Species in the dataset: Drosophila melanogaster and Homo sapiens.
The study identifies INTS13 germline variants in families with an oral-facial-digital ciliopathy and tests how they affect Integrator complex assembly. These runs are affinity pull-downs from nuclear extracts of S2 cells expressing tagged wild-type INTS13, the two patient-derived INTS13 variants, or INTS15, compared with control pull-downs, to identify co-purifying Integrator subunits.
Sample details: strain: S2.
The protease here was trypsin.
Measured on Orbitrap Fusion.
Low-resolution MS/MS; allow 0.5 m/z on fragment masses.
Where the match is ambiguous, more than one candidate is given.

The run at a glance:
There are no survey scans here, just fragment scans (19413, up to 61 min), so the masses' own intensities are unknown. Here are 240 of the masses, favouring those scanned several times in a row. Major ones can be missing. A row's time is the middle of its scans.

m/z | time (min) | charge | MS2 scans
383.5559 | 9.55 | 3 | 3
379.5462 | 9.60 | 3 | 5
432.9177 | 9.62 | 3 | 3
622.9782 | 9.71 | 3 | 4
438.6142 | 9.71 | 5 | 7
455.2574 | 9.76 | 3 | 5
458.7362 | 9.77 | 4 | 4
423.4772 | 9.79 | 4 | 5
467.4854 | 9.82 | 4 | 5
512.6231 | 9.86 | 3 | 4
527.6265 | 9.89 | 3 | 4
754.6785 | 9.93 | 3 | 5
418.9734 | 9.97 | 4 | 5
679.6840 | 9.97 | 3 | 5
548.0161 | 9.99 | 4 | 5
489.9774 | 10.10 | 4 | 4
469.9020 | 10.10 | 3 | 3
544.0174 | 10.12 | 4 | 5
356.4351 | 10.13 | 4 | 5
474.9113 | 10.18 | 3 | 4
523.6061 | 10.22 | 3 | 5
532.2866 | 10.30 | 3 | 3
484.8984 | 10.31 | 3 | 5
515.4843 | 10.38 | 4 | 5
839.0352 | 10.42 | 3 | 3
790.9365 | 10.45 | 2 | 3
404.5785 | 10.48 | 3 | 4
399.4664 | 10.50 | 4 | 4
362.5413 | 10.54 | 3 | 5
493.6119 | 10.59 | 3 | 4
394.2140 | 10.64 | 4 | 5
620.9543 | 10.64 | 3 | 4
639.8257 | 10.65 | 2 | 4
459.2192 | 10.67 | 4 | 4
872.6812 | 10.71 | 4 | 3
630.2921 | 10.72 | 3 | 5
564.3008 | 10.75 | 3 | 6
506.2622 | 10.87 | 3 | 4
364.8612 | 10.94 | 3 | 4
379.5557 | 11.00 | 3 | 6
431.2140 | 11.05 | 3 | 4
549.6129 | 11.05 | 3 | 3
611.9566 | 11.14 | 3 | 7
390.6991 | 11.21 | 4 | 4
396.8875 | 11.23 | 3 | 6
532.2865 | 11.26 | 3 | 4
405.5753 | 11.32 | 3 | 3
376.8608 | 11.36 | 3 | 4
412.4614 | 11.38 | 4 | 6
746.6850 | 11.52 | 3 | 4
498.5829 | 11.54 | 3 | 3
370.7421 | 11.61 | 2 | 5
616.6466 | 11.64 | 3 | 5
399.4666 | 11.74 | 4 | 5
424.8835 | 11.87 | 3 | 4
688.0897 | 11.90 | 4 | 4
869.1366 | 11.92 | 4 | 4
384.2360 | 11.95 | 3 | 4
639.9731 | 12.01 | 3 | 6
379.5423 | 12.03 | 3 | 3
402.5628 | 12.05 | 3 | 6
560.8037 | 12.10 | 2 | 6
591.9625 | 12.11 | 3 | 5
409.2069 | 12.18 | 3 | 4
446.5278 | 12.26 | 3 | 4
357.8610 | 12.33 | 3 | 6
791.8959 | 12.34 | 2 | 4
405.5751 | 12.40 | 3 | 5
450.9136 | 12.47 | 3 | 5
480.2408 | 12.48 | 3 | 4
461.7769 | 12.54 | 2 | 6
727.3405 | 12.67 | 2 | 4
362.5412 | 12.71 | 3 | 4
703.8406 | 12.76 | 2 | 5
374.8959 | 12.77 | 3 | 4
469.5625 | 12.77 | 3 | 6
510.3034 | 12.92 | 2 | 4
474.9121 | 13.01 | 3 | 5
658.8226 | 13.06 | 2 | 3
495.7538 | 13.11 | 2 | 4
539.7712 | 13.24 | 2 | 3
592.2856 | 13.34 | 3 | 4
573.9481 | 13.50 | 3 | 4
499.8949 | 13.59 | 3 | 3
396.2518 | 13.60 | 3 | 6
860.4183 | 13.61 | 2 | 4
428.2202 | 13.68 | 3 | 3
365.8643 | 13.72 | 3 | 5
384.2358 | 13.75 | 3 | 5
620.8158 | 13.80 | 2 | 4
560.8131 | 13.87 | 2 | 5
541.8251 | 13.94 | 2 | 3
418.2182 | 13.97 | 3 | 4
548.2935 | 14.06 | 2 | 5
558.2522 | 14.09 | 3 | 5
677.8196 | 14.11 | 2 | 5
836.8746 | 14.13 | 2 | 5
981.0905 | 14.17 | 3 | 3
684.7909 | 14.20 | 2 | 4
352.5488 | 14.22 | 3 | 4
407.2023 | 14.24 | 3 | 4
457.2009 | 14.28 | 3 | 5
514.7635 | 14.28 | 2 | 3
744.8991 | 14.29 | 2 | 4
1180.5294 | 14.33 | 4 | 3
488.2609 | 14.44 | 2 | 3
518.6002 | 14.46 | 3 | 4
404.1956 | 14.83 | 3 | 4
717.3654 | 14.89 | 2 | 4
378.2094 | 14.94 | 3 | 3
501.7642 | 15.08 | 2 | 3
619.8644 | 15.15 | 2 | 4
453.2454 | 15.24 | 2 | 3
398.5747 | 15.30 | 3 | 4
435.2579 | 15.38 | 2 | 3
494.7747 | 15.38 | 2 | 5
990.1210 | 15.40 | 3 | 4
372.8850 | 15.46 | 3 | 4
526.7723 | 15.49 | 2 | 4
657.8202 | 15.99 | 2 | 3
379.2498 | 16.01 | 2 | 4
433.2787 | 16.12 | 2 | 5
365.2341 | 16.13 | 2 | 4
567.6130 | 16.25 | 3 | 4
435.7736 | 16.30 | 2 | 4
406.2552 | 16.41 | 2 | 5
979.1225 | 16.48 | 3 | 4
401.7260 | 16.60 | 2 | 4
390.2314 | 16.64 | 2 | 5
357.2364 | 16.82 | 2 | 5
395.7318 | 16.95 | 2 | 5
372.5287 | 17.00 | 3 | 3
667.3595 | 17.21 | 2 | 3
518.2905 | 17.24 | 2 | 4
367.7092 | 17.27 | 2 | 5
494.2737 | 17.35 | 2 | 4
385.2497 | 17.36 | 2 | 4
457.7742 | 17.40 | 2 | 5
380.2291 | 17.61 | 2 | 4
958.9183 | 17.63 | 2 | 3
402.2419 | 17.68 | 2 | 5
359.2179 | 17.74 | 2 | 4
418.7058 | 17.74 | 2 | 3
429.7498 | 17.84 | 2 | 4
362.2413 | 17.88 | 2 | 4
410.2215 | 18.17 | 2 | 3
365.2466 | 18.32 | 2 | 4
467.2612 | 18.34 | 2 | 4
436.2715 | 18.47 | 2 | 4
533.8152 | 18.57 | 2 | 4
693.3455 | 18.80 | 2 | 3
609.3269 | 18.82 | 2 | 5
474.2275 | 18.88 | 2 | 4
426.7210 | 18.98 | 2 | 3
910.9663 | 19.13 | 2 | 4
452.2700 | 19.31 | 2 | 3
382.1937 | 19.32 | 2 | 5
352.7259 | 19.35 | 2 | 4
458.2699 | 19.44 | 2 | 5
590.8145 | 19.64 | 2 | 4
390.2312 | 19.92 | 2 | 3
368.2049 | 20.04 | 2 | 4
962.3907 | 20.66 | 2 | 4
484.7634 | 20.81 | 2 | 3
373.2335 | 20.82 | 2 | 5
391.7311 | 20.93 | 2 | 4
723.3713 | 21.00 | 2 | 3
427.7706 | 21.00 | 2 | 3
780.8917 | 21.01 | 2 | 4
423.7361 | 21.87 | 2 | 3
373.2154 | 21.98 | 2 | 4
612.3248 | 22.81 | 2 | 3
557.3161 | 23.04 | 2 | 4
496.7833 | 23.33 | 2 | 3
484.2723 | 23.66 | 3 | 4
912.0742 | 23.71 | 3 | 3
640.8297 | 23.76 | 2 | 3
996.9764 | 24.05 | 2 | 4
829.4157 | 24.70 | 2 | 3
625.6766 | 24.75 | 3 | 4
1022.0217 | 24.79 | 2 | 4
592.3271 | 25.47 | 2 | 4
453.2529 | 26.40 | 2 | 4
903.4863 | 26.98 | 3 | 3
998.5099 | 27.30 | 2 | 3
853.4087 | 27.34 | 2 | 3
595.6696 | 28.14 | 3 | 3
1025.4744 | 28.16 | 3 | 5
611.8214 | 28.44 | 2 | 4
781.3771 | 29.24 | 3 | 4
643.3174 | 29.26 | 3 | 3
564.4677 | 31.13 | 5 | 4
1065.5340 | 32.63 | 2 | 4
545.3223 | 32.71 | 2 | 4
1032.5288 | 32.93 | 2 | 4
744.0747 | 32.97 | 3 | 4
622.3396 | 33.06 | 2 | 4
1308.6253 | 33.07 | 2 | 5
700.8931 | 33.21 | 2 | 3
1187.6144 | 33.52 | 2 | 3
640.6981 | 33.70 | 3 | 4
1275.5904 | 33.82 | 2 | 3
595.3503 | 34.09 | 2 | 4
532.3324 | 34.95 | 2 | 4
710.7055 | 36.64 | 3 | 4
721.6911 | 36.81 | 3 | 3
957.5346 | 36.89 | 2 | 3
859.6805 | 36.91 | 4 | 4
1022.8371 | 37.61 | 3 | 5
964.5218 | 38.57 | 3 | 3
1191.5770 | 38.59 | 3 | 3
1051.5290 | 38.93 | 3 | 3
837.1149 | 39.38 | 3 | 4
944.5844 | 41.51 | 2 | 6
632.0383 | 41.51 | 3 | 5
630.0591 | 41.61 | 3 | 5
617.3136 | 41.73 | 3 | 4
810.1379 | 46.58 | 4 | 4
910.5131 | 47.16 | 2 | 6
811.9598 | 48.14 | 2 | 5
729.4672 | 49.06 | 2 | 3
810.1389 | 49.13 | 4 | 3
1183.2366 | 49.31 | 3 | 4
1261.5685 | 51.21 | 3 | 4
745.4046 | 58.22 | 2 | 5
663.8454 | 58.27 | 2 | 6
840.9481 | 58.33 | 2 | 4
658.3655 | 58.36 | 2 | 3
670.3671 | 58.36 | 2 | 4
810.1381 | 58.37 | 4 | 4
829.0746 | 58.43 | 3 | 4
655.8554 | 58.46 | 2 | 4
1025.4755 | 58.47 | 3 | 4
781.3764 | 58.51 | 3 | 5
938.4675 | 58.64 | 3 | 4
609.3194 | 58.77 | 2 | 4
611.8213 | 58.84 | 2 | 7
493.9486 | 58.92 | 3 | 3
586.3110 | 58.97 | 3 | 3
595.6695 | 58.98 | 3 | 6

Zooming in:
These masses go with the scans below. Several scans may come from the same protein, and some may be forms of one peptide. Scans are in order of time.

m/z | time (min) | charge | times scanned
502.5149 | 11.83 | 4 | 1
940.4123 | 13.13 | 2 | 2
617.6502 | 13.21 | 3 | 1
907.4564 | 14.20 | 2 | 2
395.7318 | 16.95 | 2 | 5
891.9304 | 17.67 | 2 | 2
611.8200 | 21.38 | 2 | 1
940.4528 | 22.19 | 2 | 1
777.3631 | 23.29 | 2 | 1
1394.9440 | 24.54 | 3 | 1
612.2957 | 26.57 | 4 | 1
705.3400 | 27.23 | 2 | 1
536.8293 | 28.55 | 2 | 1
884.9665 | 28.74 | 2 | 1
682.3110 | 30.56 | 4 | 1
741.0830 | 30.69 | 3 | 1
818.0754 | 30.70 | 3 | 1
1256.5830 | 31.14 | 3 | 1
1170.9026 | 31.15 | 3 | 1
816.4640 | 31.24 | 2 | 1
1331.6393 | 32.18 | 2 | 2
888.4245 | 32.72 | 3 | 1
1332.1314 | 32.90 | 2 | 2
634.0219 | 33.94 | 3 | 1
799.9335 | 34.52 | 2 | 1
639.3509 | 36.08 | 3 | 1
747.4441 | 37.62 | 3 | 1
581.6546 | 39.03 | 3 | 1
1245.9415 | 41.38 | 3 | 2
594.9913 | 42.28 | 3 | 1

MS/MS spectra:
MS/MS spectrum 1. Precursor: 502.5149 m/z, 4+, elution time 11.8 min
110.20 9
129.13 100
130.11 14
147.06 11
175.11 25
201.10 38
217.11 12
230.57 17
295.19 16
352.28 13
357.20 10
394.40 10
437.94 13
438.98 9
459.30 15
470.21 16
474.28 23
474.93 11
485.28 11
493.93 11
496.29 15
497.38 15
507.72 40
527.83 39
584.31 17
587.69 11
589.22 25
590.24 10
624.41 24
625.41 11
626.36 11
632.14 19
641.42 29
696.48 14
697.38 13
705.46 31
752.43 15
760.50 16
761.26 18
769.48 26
Top hit: LKDIQQNIHNVDEERR, 0.99
From: SAGA-associated factor 29kDa (Sgf29, Q9W2I4)
Fragment ions:
imm H: 110.20
y1: 175.11
y3(2+): 230.57
y4(2+): 295.19
b3: 357.20
y7(2+): 459.30
b4: 470.21
y8(2+): 527.83
y9(2+): 584.31
y4: 589.22
y4 iso1: 590.24
y15(3+) or y10-H2O(2+): 632.14
y10(2+): 641.42
y11(2+): 705.46
y12(2+): 769.48

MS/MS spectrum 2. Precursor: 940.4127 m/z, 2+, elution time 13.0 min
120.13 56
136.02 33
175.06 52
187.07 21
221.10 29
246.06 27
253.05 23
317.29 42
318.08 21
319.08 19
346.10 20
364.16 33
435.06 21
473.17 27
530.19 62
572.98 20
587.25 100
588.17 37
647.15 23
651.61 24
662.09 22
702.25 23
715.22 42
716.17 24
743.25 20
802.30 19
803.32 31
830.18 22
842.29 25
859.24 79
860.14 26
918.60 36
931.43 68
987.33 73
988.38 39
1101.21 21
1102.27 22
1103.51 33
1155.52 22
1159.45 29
Top hit: FTDADGNGN(deam)GAGSQGGGVAAR, 0.85; or FTDADGNGNGAGSQ(deam)GGGVAAR, 0.05
From: FI21236p1 (rump, Q9VHC7)
Fragment ions, taking the likeliest candidate:
y1: 175.06
a2: 221.10
y2: 246.06
y3: 317.29
b3-H2O: 346.10
b3: 364.16
b4: 435.06
y5: 473.17
y6: 530.19
y7: 587.25
y7 iso1: 588.17
y8: 715.22
y8 iso1: 716.17
y9: 802.30
y10-NH3: 842.29
y10: 859.24
y10 iso1: 860.14
precursor-H2O(2+): 931.43
y12: 987.33
y12 iso1: 988.38
y14: 1159.45

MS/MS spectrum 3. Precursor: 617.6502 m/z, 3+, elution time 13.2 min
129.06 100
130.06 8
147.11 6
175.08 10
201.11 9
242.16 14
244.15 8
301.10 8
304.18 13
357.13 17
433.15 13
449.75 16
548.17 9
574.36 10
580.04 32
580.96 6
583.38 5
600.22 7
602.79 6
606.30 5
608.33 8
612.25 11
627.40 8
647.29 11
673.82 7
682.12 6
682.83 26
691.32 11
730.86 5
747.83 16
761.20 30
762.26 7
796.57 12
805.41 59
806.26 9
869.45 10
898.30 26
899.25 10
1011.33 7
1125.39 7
Against scan 1, the neutral mass is about 156.10 Da lighter. The peaks in common include scan 1's b3 and y1. Moved by the same mass, divided by the ion's charge: scan 1's y4 to 433.15 (y3 here), y8(2+) to 449.75 (y7(2+) here), y11(2+) to 627.40 (y10(2+) here), y12(2+) to 691.32 (y11(2+) here).
Top hit: LKDIQQNIHNVDEER, 0.99
From: SAGA-associated factor 29kDa (Sgf29, Q9W2I4)
Fragment ions:
y1: 175.08
b2: 242.16
y2: 304.18
b3: 357.13
y3: 433.15
y7(2+): 449.75
y4: 548.17
y14(3+): 580.04
b10(2+): 602.79
y10(2+): 627.40
y5: 647.29
y11(2+): 691.32
y12(2+): 747.83
y6: 761.20
y6 iso1: 762.26
y13-H2O(2+): 796.57
y13(2+): 805.41
y14(2+): 869.45
y7: 898.30
y7 iso1: 899.25
y8: 1011.33
y9: 1125.39

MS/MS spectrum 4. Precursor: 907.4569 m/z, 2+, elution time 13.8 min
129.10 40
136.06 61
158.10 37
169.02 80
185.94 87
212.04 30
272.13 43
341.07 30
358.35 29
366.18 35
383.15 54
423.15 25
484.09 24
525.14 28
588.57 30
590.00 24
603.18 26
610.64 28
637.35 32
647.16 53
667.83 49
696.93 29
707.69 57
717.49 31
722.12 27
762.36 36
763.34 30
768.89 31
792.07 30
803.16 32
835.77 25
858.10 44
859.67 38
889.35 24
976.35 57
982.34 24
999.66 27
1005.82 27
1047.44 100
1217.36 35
Top hit: NASQPVGIASQNPSQTSK, 0.90
From: RE27803p (Dmel\CG1360, Q6NR22)
Fragment ions:
y1-H2O: 129.10
a2: 158.10
b2-NH3: 169.02
b2: 185.94
b4-H2O: 383.15
y6: 647.16
y14(2+): 707.69
y8: 889.35
y9: 976.35
y10: 1047.44
y12: 1217.36

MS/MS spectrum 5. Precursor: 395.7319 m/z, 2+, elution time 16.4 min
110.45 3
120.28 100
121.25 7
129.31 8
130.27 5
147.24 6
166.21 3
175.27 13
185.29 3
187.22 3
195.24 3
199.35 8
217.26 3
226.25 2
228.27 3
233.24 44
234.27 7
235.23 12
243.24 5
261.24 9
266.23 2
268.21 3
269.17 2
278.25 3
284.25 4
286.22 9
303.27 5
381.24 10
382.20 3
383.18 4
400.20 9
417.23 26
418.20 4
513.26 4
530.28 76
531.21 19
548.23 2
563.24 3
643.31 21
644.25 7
Top hit: no reliable match

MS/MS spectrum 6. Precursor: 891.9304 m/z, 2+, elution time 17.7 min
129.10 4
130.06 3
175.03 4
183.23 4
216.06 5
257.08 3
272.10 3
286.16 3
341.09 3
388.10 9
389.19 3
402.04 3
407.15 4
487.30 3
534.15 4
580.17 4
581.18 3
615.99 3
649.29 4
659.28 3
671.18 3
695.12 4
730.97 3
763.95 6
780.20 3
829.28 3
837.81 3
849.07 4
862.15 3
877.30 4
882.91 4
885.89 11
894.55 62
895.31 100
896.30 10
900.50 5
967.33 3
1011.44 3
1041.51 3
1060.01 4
Top hit: no peptide assigned

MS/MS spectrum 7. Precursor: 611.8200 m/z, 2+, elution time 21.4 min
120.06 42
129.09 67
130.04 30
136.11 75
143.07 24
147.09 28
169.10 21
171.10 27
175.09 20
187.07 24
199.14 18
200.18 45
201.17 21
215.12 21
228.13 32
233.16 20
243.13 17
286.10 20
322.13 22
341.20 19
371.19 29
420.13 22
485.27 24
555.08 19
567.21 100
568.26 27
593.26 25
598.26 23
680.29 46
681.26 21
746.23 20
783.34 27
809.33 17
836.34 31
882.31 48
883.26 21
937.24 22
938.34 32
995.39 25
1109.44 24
Top hit: LGDTGVIFGSEK, 0.99
From: Chromosome transmission fidelity 4 (Ctf4, Q494K2)
Fragment ions:
imm F: 120.06
y1-H2O: 129.09
a2: 143.07
y1: 147.09
b2: 171.10
b3: 286.10
y4: 420.13
y5: 567.21
y5 iso1: 568.26
y6: 680.29
y6 iso1: 681.26
y8: 836.34
y11: 1109.44

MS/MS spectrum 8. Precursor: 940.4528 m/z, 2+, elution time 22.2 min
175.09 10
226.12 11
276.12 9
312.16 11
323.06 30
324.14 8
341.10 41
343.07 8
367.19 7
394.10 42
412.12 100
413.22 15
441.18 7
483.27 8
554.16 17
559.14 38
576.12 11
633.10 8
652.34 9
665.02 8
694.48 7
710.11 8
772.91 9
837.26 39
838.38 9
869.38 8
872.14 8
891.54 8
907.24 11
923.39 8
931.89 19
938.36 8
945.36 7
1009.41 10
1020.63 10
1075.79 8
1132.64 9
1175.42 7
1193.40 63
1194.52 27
Top hit: (pyro)-QQTAFQPSATPADLEHR, 0.99
From: Chromosome transmission fidelity 4 (Ctf4, Q494K2)
Fragment ions:
y1: 175.09
y2: 312.16
b3-H2O: 323.06
b3: 341.10
b4-H2O: 394.10
b4: 412.12
b4 iso1: 413.22
y3: 441.18
y4: 554.16
b5: 559.14
y12-H2O(2+) or y5-NH3: 652.34
y7: 837.26
y7 iso1: 838.38
y8: 938.36
y9: 1009.41
y11-H2O: 1175.42
y11: 1193.40

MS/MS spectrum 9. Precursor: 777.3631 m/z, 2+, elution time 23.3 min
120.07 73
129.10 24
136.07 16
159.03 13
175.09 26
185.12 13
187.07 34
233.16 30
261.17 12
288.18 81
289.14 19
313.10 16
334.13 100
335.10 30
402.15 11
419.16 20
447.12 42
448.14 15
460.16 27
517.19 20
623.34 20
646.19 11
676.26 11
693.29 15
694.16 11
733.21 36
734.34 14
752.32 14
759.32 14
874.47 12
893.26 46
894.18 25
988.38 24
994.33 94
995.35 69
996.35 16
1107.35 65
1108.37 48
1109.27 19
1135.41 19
Top hit: GEFIITC(cam)GTDGDIR, 0.99
From: Chromosome transmission fidelity 4 (Ctf4, Q494K2)
Fragment ions:
imm F: 120.07
a2: 159.03
y1: 175.09
b2: 187.07
y2: 288.18
b3: 334.13
a4: 419.16
b4: 447.12
b4 iso1: 448.14
y4: 460.16
y6: 676.26
y7: 733.21
y7 iso1: 734.34
y8: 893.26
y8 iso1: 894.18
y9: 994.33
y9 iso1: 995.35
y10: 1107.35
y10 iso1: 1108.37

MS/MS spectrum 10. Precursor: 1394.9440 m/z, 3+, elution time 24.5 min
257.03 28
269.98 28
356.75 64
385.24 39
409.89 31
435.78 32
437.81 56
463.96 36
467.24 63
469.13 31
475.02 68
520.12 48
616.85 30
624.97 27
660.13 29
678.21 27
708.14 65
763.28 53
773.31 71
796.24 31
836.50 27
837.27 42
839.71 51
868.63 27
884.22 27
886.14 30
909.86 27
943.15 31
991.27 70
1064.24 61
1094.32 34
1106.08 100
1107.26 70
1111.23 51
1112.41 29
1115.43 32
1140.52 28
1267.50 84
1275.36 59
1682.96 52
Top hit: TPEQEAYENQM(ox)RRQC(cam)WESGQIDYTGADSFENIWK, 0.35
From: glycogenin glucosyltransferase (Gyg, A0A0B4LFW5), if the peptide is right
Fragment ions:
y13(2+): 773.31
y6: 836.50
y11 or y21(2+): 1267.50
y27(2+): 1682.96

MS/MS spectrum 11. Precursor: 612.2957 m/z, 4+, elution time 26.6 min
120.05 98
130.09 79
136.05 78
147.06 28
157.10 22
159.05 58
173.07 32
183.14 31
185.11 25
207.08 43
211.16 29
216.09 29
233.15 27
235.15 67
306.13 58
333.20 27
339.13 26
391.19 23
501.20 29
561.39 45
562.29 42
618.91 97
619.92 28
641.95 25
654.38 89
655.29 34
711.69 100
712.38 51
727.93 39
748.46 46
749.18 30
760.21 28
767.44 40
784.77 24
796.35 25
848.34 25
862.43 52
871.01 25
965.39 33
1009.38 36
Top hit: YAAIWTGDNFADWSHLQHSVK, 0.99
From: Glucosidase II subunit alpha (GCS2alpha, Q7KMM4)
Fragment ions:
imm F: 120.05
imm Y: 136.05
y1: 147.06
imm W: 159.05
a2: 207.08
b2: 235.15
b3: 306.13
y3: 333.20
a4: 391.19
b10-H2O(2+) or y9(2+): 561.39
y10(2+): 618.91
y11(2+): 654.38
y6: 711.69
y12(2+): 727.93
b20(3+): 767.44
y13(2+): 784.77
y7: 848.34
y15(2+): 871.01

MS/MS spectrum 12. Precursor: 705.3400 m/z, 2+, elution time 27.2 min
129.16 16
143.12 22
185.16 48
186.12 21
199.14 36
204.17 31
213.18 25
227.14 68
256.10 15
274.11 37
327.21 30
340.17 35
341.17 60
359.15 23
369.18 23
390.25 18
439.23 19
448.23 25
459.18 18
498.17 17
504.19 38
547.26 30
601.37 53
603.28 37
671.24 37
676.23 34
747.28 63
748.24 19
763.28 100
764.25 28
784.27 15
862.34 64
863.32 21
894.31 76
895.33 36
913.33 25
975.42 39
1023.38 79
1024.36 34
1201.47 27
Top hit: ESGIEFAEVLC(cam)R, 0.99
From: Amidophosphoribosyltransferase (Prat, Q27601)
Fragment ions:
b3-H2O: 256.10
b3: 274.11
a4: 359.15
b4-H2O: 369.18
y3: 448.23
b5-H2O: 498.17
y4: 547.26
y5: 676.23
y6: 747.28
y6 iso1: 748.24
b8: 863.32
y7: 894.31
y7 iso1: 895.33
y8: 1023.38
y8 iso1: 1024.36

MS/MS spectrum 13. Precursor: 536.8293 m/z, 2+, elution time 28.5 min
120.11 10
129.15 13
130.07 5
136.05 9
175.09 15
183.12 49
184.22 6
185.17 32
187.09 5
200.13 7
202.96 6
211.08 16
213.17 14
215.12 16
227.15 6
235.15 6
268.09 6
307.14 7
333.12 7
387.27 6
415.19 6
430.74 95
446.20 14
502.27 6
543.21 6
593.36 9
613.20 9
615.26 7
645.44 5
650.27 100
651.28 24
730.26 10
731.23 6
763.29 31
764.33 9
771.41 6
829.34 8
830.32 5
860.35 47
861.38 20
Top hit: LVPLGFLSAR, 0.99
From: DNA repair protein Rad51 homolog (spn-A, Q27297)
Fragment ions:
imm F: 120.11
y1: 175.09
a2: 185.17
b2: 213.17
y3: 333.12
y8(2+): 430.74
y4: 446.20
y5: 593.36
y6: 650.27
y6 iso1: 651.28
y7: 763.29
y7 iso1: 764.33
y8: 860.35
y8 iso1: 861.38

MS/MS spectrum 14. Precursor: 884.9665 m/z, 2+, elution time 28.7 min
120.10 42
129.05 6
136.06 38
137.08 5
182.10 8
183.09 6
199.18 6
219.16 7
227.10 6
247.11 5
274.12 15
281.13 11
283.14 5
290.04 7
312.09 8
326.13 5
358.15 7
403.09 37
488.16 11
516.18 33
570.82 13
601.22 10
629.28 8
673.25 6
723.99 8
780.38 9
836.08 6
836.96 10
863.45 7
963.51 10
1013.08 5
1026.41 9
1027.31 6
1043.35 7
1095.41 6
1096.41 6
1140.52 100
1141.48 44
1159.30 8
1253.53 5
Top hit: LC(cam)ELLPQLEAVQEAR, 0.90
From: Chromosome transmission fidelity 4 (Ctf4, Q494K2)
Fragment ions:
b2: 274.12
y3-NH3: 358.15
b3: 403.09
a4: 488.16
b4: 516.18
y10(2+): 570.82
a5: 601.22
b5: 629.28
y6: 673.25
y9-NH3: 1026.41
y9-NH3 iso1: 1027.31
y9: 1043.35
y10: 1140.52
y10 iso1: 1141.48
y11: 1253.53

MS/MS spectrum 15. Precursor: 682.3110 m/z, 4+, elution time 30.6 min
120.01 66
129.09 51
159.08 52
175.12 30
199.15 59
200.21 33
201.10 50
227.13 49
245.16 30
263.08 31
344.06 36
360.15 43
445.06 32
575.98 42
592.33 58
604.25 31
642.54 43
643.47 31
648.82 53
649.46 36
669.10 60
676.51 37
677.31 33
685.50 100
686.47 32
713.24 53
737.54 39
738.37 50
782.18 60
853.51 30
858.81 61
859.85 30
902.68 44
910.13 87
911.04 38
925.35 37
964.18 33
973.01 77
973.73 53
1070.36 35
Top hit: FDEYNIPMDTMWLDIEHTDGKR, 0.99
From: Glucosidase II subunit alpha (GCS2alpha, Q7KMM4)
Fragment ions:
imm F: 120.01
imm W: 159.08
y1: 175.12
b2: 263.08
y3: 360.15
y10(2+): 592.33
b5: 669.10
y11(2+): 685.50
y6: 713.24
b6: 782.18
y14(2+): 858.81
y16(2+): 973.01
y9: 1070.36

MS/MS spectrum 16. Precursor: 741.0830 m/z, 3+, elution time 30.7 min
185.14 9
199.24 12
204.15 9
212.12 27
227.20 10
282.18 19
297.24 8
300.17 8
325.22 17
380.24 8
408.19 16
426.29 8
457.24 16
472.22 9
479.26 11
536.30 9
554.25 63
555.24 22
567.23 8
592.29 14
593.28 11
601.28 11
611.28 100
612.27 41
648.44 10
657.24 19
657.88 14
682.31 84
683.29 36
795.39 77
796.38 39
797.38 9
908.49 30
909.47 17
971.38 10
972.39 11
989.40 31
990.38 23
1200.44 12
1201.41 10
Top hit: LSVFATQGNAPNIIIAGPPGVGK, 0.90
From: Replication factor C subunit 2 (RfC4, P53034)
Fragment ions:
y2: 204.15
b3-H2O: 282.18
y7-H2O(2+): 297.24
b3: 300.17
y5: 457.24
y6-H2O: 536.30
y6: 554.25
y6 iso1: 555.24
b6-H2O or b12(2+): 601.28
y7: 611.28
y7 iso1: 612.27
b13-H2O(2+): 648.44
b13(2+): 657.24
y8: 682.31
y8 iso1: 683.29
y9: 795.39
y9 iso1: 796.38
y10: 908.49
y10 iso1: 909.47
b10-H2O: 971.38
b10-NH3: 972.39
b10: 989.40
b10 iso1: 990.38
b12: 1200.44
b12 iso1: 1201.41

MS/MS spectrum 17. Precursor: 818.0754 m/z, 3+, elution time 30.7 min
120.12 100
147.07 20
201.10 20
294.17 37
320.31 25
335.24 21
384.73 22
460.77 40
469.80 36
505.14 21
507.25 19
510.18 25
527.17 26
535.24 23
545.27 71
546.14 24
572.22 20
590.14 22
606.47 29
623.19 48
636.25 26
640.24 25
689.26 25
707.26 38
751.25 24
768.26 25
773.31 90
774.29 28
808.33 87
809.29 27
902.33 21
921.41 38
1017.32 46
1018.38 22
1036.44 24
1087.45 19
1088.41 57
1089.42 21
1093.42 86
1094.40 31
Top hit: QGLNNLQSTAQGFGDITAENVFK, 0.99
From: Replication factor C subunit 2 (RfC4, P53034)
Fragment ions:
imm F: 120.12
y1: 147.07
y2: 294.17
b7(2+): 384.73
y4: 507.25
b5-NH3: 510.18
b5: 527.17
b6-NH3: 623.19
y5: 636.25
b6: 640.24
y6-H2O: 689.26
y6: 707.26
b7-NH3: 751.25
b7: 768.26
y7: 808.33
y7 iso1: 809.29
y8: 921.41
y9: 1036.44
y10: 1093.42
y10 iso1: 1094.40

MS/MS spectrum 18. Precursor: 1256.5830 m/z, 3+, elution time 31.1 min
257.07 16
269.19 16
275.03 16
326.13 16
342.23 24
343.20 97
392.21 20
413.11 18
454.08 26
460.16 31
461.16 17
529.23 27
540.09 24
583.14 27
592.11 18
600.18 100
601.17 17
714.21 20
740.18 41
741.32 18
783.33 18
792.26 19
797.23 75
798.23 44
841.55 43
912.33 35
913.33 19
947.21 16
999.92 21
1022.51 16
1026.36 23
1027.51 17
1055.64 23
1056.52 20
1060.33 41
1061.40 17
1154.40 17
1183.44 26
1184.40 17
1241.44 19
Top hit: GVGLSTHSDSELIAQSLC(cam)C(cam)APEDVSELDGPNWPAR, 0.90
From: Amidophosphoribosyltransferase (Prat, Q27601)
Fragment ions:
y3-NH3: 326.13
y3: 343.20
y4: 529.23
b12(2+): 592.11
y6: 740.18
y6 iso1: 741.32
b16(2+): 792.26
y7: 797.23
y7 iso1: 798.23
y15(2+): 841.55
y8: 912.33
y8 iso1: 913.33
b19-NH3(2+) or b19-H2O(2+): 999.92
y10: 1154.40
b12: 1183.44
b12 iso1: 1184.40
y11: 1241.44

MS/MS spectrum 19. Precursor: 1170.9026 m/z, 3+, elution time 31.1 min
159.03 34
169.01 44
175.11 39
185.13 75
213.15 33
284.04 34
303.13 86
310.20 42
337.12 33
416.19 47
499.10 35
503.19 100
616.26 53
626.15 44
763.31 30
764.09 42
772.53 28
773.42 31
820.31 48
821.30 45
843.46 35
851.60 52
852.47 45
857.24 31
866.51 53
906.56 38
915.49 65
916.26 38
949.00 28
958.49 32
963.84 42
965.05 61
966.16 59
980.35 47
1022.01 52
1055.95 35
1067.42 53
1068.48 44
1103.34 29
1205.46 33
Top hit: IVPINAGHGNNLDTPADGWVVSSESC(cam)GFLSIGAR, 0.90
From: Amidophosphoribosyltransferase (Prat, Q27601)
Fragment ions:
imm W: 159.03
y1: 175.11
a2: 185.13
b2: 213.15
y3: 303.13
b3: 310.20
y4: 416.19
y5: 503.19
y6: 616.26
y7: 763.31
y8: 820.31
y17(2+): 906.56
y27(3+): 949.00
y18(2+): 963.84
y9: 980.35
b20(2+): 1022.01
y10: 1067.42
y10 iso1: 1068.48

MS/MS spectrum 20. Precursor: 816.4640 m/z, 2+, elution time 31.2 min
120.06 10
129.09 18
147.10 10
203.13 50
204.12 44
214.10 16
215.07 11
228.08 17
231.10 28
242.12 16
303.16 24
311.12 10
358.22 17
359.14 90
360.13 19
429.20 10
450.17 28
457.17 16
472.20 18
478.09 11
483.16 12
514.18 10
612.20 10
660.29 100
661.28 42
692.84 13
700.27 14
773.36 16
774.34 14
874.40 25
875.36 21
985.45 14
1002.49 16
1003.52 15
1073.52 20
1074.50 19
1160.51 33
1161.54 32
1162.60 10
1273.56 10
Top hit: MVQLSAQTLPLFVGK, 0.99
From: SAGA-associated factor 29kDa (Sgf29, Q9W2I4)
Fragment ions:
imm F: 120.06
y1-H2O: 129.09
y1: 147.10
a2: 203.13
b2: 231.10
y3: 303.16
b3: 359.14
b3 iso1: 360.13
y4: 450.17
b4: 472.20
b6-H2O: 612.20
y6: 660.29
y6 iso1: 661.28
y7: 773.36
y8: 874.40
y9-NH3: 985.45
y9: 1002.49
y10: 1073.52
y11: 1160.51
y12: 1273.56

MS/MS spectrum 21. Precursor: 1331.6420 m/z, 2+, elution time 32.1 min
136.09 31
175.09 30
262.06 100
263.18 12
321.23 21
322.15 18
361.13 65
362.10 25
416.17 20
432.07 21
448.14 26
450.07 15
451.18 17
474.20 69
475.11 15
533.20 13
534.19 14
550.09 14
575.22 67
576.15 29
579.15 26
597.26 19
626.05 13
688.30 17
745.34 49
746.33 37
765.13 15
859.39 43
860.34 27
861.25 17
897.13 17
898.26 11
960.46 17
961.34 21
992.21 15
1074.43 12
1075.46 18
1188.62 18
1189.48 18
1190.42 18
Top hit: GAGYTFGQDISETFNNTNGLTLVSR, 0.99
From: Serine/threonine-protein phosphatase PP2A (mts, P23696)
Fragment ions:
imm Y: 136.09
y1: 175.09
y2: 262.06
y3: 361.13
b5-H2O: 432.07
b5: 450.07
y4: 474.20
y4 iso1: 475.11
y5: 575.22
y5 iso1: 576.15
b6-H2O: 579.15
b6: 597.26
y6: 688.30
y7: 745.34
b8-NH3: 765.13
y8: 859.39
y8 iso1: 860.34
y9: 960.46
y10: 1074.43
y11: 1188.62

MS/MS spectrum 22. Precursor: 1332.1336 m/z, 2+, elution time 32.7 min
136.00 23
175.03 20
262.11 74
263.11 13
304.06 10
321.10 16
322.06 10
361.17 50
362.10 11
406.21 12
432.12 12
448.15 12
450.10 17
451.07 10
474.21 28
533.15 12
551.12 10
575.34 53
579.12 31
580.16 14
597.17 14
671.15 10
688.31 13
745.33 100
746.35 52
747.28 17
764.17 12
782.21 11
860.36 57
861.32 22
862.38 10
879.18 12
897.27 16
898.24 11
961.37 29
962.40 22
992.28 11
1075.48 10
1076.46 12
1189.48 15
Against scan 21, this peptide measures about 0.98 Da heavier. The peaks in common include that scan's b6, y1, y2, y3, y4, y5, y6 and y7.
Top hit: GAGYTFGQDISETFNNTN(deam)GLTLVSR, 0.95
From: Serine/threonine-protein phosphatase PP2A (mts, P23696)
Fragment ions:
imm Y: 136.00
y1: 175.03
y2: 262.11
a4: 321.10
y3: 361.17
y3 iso1: 362.10
b5-H2O: 432.12
b5: 450.10
y4: 474.21
y5: 575.34
b6-H2O: 579.12
b6-H2O iso1: 580.16
b6: 597.17
y6: 688.31
y7: 745.33
y7 iso1: 746.35
b8-H2O: 764.17
b8: 782.21
y8: 860.36
y8 iso1: 861.32
b9-H2O: 879.18
b9: 897.27
b9 iso1: 898.24
y9: 961.37
y9 iso1: 962.40
b10-H2O: 992.28
y10: 1075.48
y11: 1189.48

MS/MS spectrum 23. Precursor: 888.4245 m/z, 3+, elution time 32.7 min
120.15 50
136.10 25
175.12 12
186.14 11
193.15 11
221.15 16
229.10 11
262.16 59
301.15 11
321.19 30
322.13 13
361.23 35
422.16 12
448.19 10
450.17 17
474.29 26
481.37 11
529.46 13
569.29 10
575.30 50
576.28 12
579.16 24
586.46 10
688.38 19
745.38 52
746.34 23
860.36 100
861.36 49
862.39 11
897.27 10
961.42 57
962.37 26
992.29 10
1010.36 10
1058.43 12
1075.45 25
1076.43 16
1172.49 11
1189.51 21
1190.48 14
Top hit: GAGYTFGQDISETFNNTN(deam)GLTLVSR, 0.40
From: Serine/threonine-protein phosphatase PP2A (mts, P23696), if the peptide is right
Fragment ions:
imm F: 120.15
imm Y: 136.10
y1: 175.12
b3: 186.14
y2: 262.16
a4: 321.19
y3: 361.23
a5: 422.16
b5: 450.17
y4: 474.29
y9(2+): 481.37
a6: 569.29
y5: 575.30
y5 iso1: 576.28
b6-H2O: 579.16
y6: 688.38
y7: 745.38
y7 iso1: 746.34
y8: 860.36
y8 iso1: 861.36
b9: 897.27
y9: 961.42
y9 iso1: 962.37
b10-H2O: 992.29
b10: 1010.36
y10-NH3: 1058.43
y10: 1075.45
y10 iso1: 1076.43
y11-NH3: 1172.49
y11: 1189.51
y11 iso1: 1190.48

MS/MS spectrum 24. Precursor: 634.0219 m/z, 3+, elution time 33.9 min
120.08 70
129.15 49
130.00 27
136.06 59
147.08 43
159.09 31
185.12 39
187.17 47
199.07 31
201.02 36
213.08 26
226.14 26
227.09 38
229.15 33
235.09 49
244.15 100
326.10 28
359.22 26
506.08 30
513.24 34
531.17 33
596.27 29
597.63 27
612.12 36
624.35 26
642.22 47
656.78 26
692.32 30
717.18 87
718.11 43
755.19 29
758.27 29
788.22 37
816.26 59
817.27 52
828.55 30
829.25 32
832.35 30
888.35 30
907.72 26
Top hit: RNFIWVAEQLADIVPK with an M+1 precursor, 0.99
From: Bifunctional phosphoribosylaminoimidazole carboxylase/phosphoribosylaminoimidazole succinocarboxamide synthetase (Paics, Q9I7S8)
Fragment ions:
imm F: 120.08
b2(2+): 136.06
y1: 147.08
imm W: 159.09
y2-H2O: 226.14
y2: 244.15
y3-NH3: 326.10
b5(2+): 359.22
b4: 531.17
y6-H2O: 624.35
y6: 642.22
b5: 717.18
b5 iso1: 718.11
y7: 755.19
b6: 816.26
b14(2+): 828.55

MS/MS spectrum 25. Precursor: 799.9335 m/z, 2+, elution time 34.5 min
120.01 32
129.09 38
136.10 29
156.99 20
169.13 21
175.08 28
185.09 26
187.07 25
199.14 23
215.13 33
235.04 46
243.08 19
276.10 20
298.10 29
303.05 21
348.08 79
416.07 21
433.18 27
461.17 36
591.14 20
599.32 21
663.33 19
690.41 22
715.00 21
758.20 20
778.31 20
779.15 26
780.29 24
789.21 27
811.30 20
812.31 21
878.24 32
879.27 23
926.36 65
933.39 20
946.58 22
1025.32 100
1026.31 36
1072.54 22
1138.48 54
Top hit: YALLIVDSAMALYR, 0.99
From: DNA repair protein Rad51 homolog (spn-A, Q27297)
Fragment ions:
y1-H2O: 156.99
y1: 175.08
b2: 235.04
b3: 348.08
a4 or y3-H2O: 433.18
b4: 461.17
y7: 811.30
y8: 926.36
b9: 946.58
y9: 1025.32
y9 iso1: 1026.31
y10: 1138.48

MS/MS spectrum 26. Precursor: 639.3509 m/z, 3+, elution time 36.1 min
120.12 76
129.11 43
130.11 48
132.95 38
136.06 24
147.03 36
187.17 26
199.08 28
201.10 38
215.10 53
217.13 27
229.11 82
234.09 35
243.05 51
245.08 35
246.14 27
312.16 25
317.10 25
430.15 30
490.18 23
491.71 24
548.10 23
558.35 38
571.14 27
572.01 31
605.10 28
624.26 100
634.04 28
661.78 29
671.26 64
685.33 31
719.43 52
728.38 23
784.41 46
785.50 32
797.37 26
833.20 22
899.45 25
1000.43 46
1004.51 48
Top hit: ELIESIAC(cam)TDLLQLAVK, 0.99
From: Chromosome transmission fidelity 4 (Ctf4, Q494K2)
Fragment ions:
y1: 147.03
a2: 215.10
b2: 243.05
y3: 317.10
y4: 430.15
y9-H2O(2+): 491.71
y5: 558.35
y6: 671.26
b6: 685.33
a7: 728.38
y7: 784.41
y8: 899.45
y9: 1000.43

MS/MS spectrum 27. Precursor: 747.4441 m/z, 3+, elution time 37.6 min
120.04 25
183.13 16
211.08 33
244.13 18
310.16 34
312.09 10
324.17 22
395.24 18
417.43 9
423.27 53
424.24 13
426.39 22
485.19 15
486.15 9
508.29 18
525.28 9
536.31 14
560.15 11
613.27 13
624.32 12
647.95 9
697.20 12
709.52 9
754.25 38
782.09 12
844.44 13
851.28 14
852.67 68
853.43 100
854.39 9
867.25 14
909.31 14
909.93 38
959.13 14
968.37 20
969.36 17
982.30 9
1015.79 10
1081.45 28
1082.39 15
Top hit: LPLVLPTLVNVLTLGHAEAGGR, 0.99
From: Uncharacterized protein (Dmel\CG4554, Q9W246)
Fragment ions:
a2: 183.13
b2: 211.08
b3: 324.17
a4: 395.24
b4: 423.27
b4 iso1: 424.24
a5: 508.29
b5: 536.31
y6: 560.15
y13(2+): 647.95
y7: 697.20
y8: 754.25
y17(2+): 853.43
y9: 867.25
y18(2+): 909.93
y19(2+): 959.13
y10: 968.37
y20(2+): 1015.79
y11: 1081.45
y11 iso1: 1082.39

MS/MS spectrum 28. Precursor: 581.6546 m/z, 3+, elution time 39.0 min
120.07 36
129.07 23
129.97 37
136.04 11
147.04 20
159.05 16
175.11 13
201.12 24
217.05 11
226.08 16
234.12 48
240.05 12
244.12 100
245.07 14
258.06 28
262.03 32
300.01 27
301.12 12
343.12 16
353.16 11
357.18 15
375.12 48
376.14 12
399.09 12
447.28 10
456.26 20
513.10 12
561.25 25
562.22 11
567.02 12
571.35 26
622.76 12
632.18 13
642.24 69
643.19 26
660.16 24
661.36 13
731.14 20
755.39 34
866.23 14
Top hit: NFIWVAEQLADIVPK, 0.99
From: Bifunctional phosphoribosylaminoimidazole carboxylase/phosphoribosylaminoimidazole succinocarboxamide synthetase (Paics, Q9I7S8)
Fragment ions:
imm F: 120.07
y1-H2O: 129.07
y1-NH3: 129.97
y1: 147.04
imm W: 159.05
y2-H2O: 226.08
a2: 234.12
y2: 244.12
b2: 262.03
y3: 343.12
b3: 375.12
b3 iso1: 376.14
y4: 456.26
b4: 561.25
b4 iso1: 562.22
y5: 571.35
y6: 642.24
y6 iso1: 643.19
b5: 660.16
b5 iso1: 661.36
y7: 755.39

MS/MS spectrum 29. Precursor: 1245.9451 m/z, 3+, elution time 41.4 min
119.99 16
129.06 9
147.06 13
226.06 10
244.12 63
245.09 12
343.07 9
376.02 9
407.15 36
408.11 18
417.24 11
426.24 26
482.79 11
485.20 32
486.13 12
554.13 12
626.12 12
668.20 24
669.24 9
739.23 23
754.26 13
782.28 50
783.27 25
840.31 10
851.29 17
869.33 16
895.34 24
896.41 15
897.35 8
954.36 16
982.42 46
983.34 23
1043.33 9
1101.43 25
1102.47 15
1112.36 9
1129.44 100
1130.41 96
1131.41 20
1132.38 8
Top hit: unassigned

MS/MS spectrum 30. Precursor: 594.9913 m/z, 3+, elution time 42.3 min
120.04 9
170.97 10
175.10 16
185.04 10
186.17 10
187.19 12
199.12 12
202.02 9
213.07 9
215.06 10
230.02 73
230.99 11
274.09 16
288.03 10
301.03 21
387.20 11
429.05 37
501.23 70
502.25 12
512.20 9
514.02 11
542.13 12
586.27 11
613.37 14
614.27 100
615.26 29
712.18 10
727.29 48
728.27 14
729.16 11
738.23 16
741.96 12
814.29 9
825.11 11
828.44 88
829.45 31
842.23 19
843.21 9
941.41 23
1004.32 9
Top hit: DNAPTDDILTLINLVR, 0.99
From: SD08447p (Dmel\CG12155, Q9W3Q2)
Fragment ions:
y1: 175.10
a2: 202.02
b2: 230.02
y2: 274.09
b3: 301.03
y3: 387.20
y4: 501.23
y4 iso1: 502.25
y5: 614.27
y5 iso1: 615.26
b7-NH3: 712.18
y6: 727.29
y6 iso1: 728.27
y13(2+): 741.96
y7: 828.44
y7 iso1: 829.45
b8: 842.23
b8 iso1: 843.21
y8: 941.41

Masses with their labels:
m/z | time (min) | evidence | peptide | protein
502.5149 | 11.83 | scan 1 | LKDIQQNIHNVDEERR | Sgf29
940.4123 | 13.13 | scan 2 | FTDADGNGN(deam)GAGSQGGGVAAR (site uncertain) | rump
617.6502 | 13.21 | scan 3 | LKDIQQNIHNVDEER | Sgf29
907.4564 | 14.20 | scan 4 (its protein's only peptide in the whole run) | NASQPVGIASQNPSQTSK | RE27803p (Q6NR22) (rests on one peptide)
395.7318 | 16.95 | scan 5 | unknown | -
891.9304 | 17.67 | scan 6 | unknown | -
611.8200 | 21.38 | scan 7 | LGDTGVIFGSEK | Ctf4
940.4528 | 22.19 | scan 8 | (pyro)-QQTAFQPSATPADLEHR | Ctf4
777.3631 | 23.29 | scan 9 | GEFIITC(cam)GTDGDIR | Ctf4
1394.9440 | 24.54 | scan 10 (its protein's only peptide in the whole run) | TPEQEAYENQM(ox)RRQC(cam)WESGQIDYTGADSFENIWK (only a guess) | Gyg, if the peptide is right (rests on one peptide)
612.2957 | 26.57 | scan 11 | YAAIWTGDNFADWSHLQHSVK | GCS2alpha
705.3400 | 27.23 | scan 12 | ESGIEFAEVLC(cam)R | Prat
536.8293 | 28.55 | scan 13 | LVPLGFLSAR | spn-A
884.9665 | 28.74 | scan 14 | LC(cam)ELLPQLEAVQEAR | Ctf4
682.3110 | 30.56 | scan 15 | FDEYNIPMDTMWLDIEHTDGKR | GCS2alpha
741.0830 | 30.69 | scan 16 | LSVFATQGNAPNIIIAGPPGVGK | RfC4
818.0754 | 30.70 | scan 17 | QGLNNLQSTAQGFGDITAENVFK | RfC4
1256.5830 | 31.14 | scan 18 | GVGLSTHSDSELIAQSLC(cam)C(cam)APEDVSELDGPNWPAR | Prat
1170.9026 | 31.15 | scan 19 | IVPINAGHGNNLDTPADGWVVSSESC(cam)GFLSIGAR | Prat
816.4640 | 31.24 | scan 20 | MVQLSAQTLPLFVGK | Sgf29
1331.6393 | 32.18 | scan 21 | GAGYTFGQDISETFNNTNGLTLVSR | mts
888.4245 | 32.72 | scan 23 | GAGYTFGQDISETFNNTN(deam)GLTLVSR (only a guess) | mts, if the peptide is right
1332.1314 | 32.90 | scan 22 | GAGYTFGQDISETFNNTN(deam)GLTLVSR | mts
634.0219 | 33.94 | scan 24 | RNFIWVAEQLADIVPK with an M+1 precursor | Paics
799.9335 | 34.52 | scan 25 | YALLIVDSAMALYR | spn-A
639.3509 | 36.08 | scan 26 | ELIESIAC(cam)TDLLQLAVK | Ctf4
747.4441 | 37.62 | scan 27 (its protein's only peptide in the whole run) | LPLVLPTLVNVLTLGHAEAGGR | Uncharacterized protein (Q9W246) (rests on one peptide)
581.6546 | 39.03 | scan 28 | NFIWVAEQLADIVPK | Paics
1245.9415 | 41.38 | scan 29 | unknown | -
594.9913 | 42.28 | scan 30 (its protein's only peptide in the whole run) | DNAPTDDILTLINLVR | SD08447p (Q9W3Q2) (rests on one peptide)

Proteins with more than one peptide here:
- Scans 1, 3 and 20: 3 peptides of SAGA-associated factor 29kDa (Sgf29, Q9W2I4). These scans cover residues 16-31 and 107-121 of its 289 residues.
- Scans 7, 8, 9, 14 and 26: 5 peptides of Chromosome transmission fidelity 4 (Ctf4, Q494K2). These scans cover residues 25-38, 390-406, 721-737, 751-765 and 878-889 of its 895 residues.
- Scans 11 and 15: 2 peptides of Glucosidase II subunit alpha (GCS2alpha, Q7KMM4). These scans cover residues 394-415 and 588-608 of its 924 residues.
- Scans 12, 18 and 19: 3 peptides of Amidophosphoribosyltransferase (Prat, Q27601). These scans cover residues 180-214, 253-286 and 379-390 of its 546 residues.
- Scans 13 and 25: 2 peptides of DNA repair protein Rad51 homolog (spn-A, Q27297). These scans cover residues 78-87 and 213-226 of its 336 residues.
- Scans 16 and 17: 2 peptides of Replication factor C subunit 2 (RfC4, P53034). These scans cover residues 40-62 and 211-233 of its 331 residues.
- Scans 24 and 28: 2 peptides of Bifunctional phosphoribosylaminoimidazole carboxylase/phosphoribosylaminoimidazole succinocarboxamide synthetase (Paics, Q9I7S8). These scans cover residues 251-266 of its 429 residues.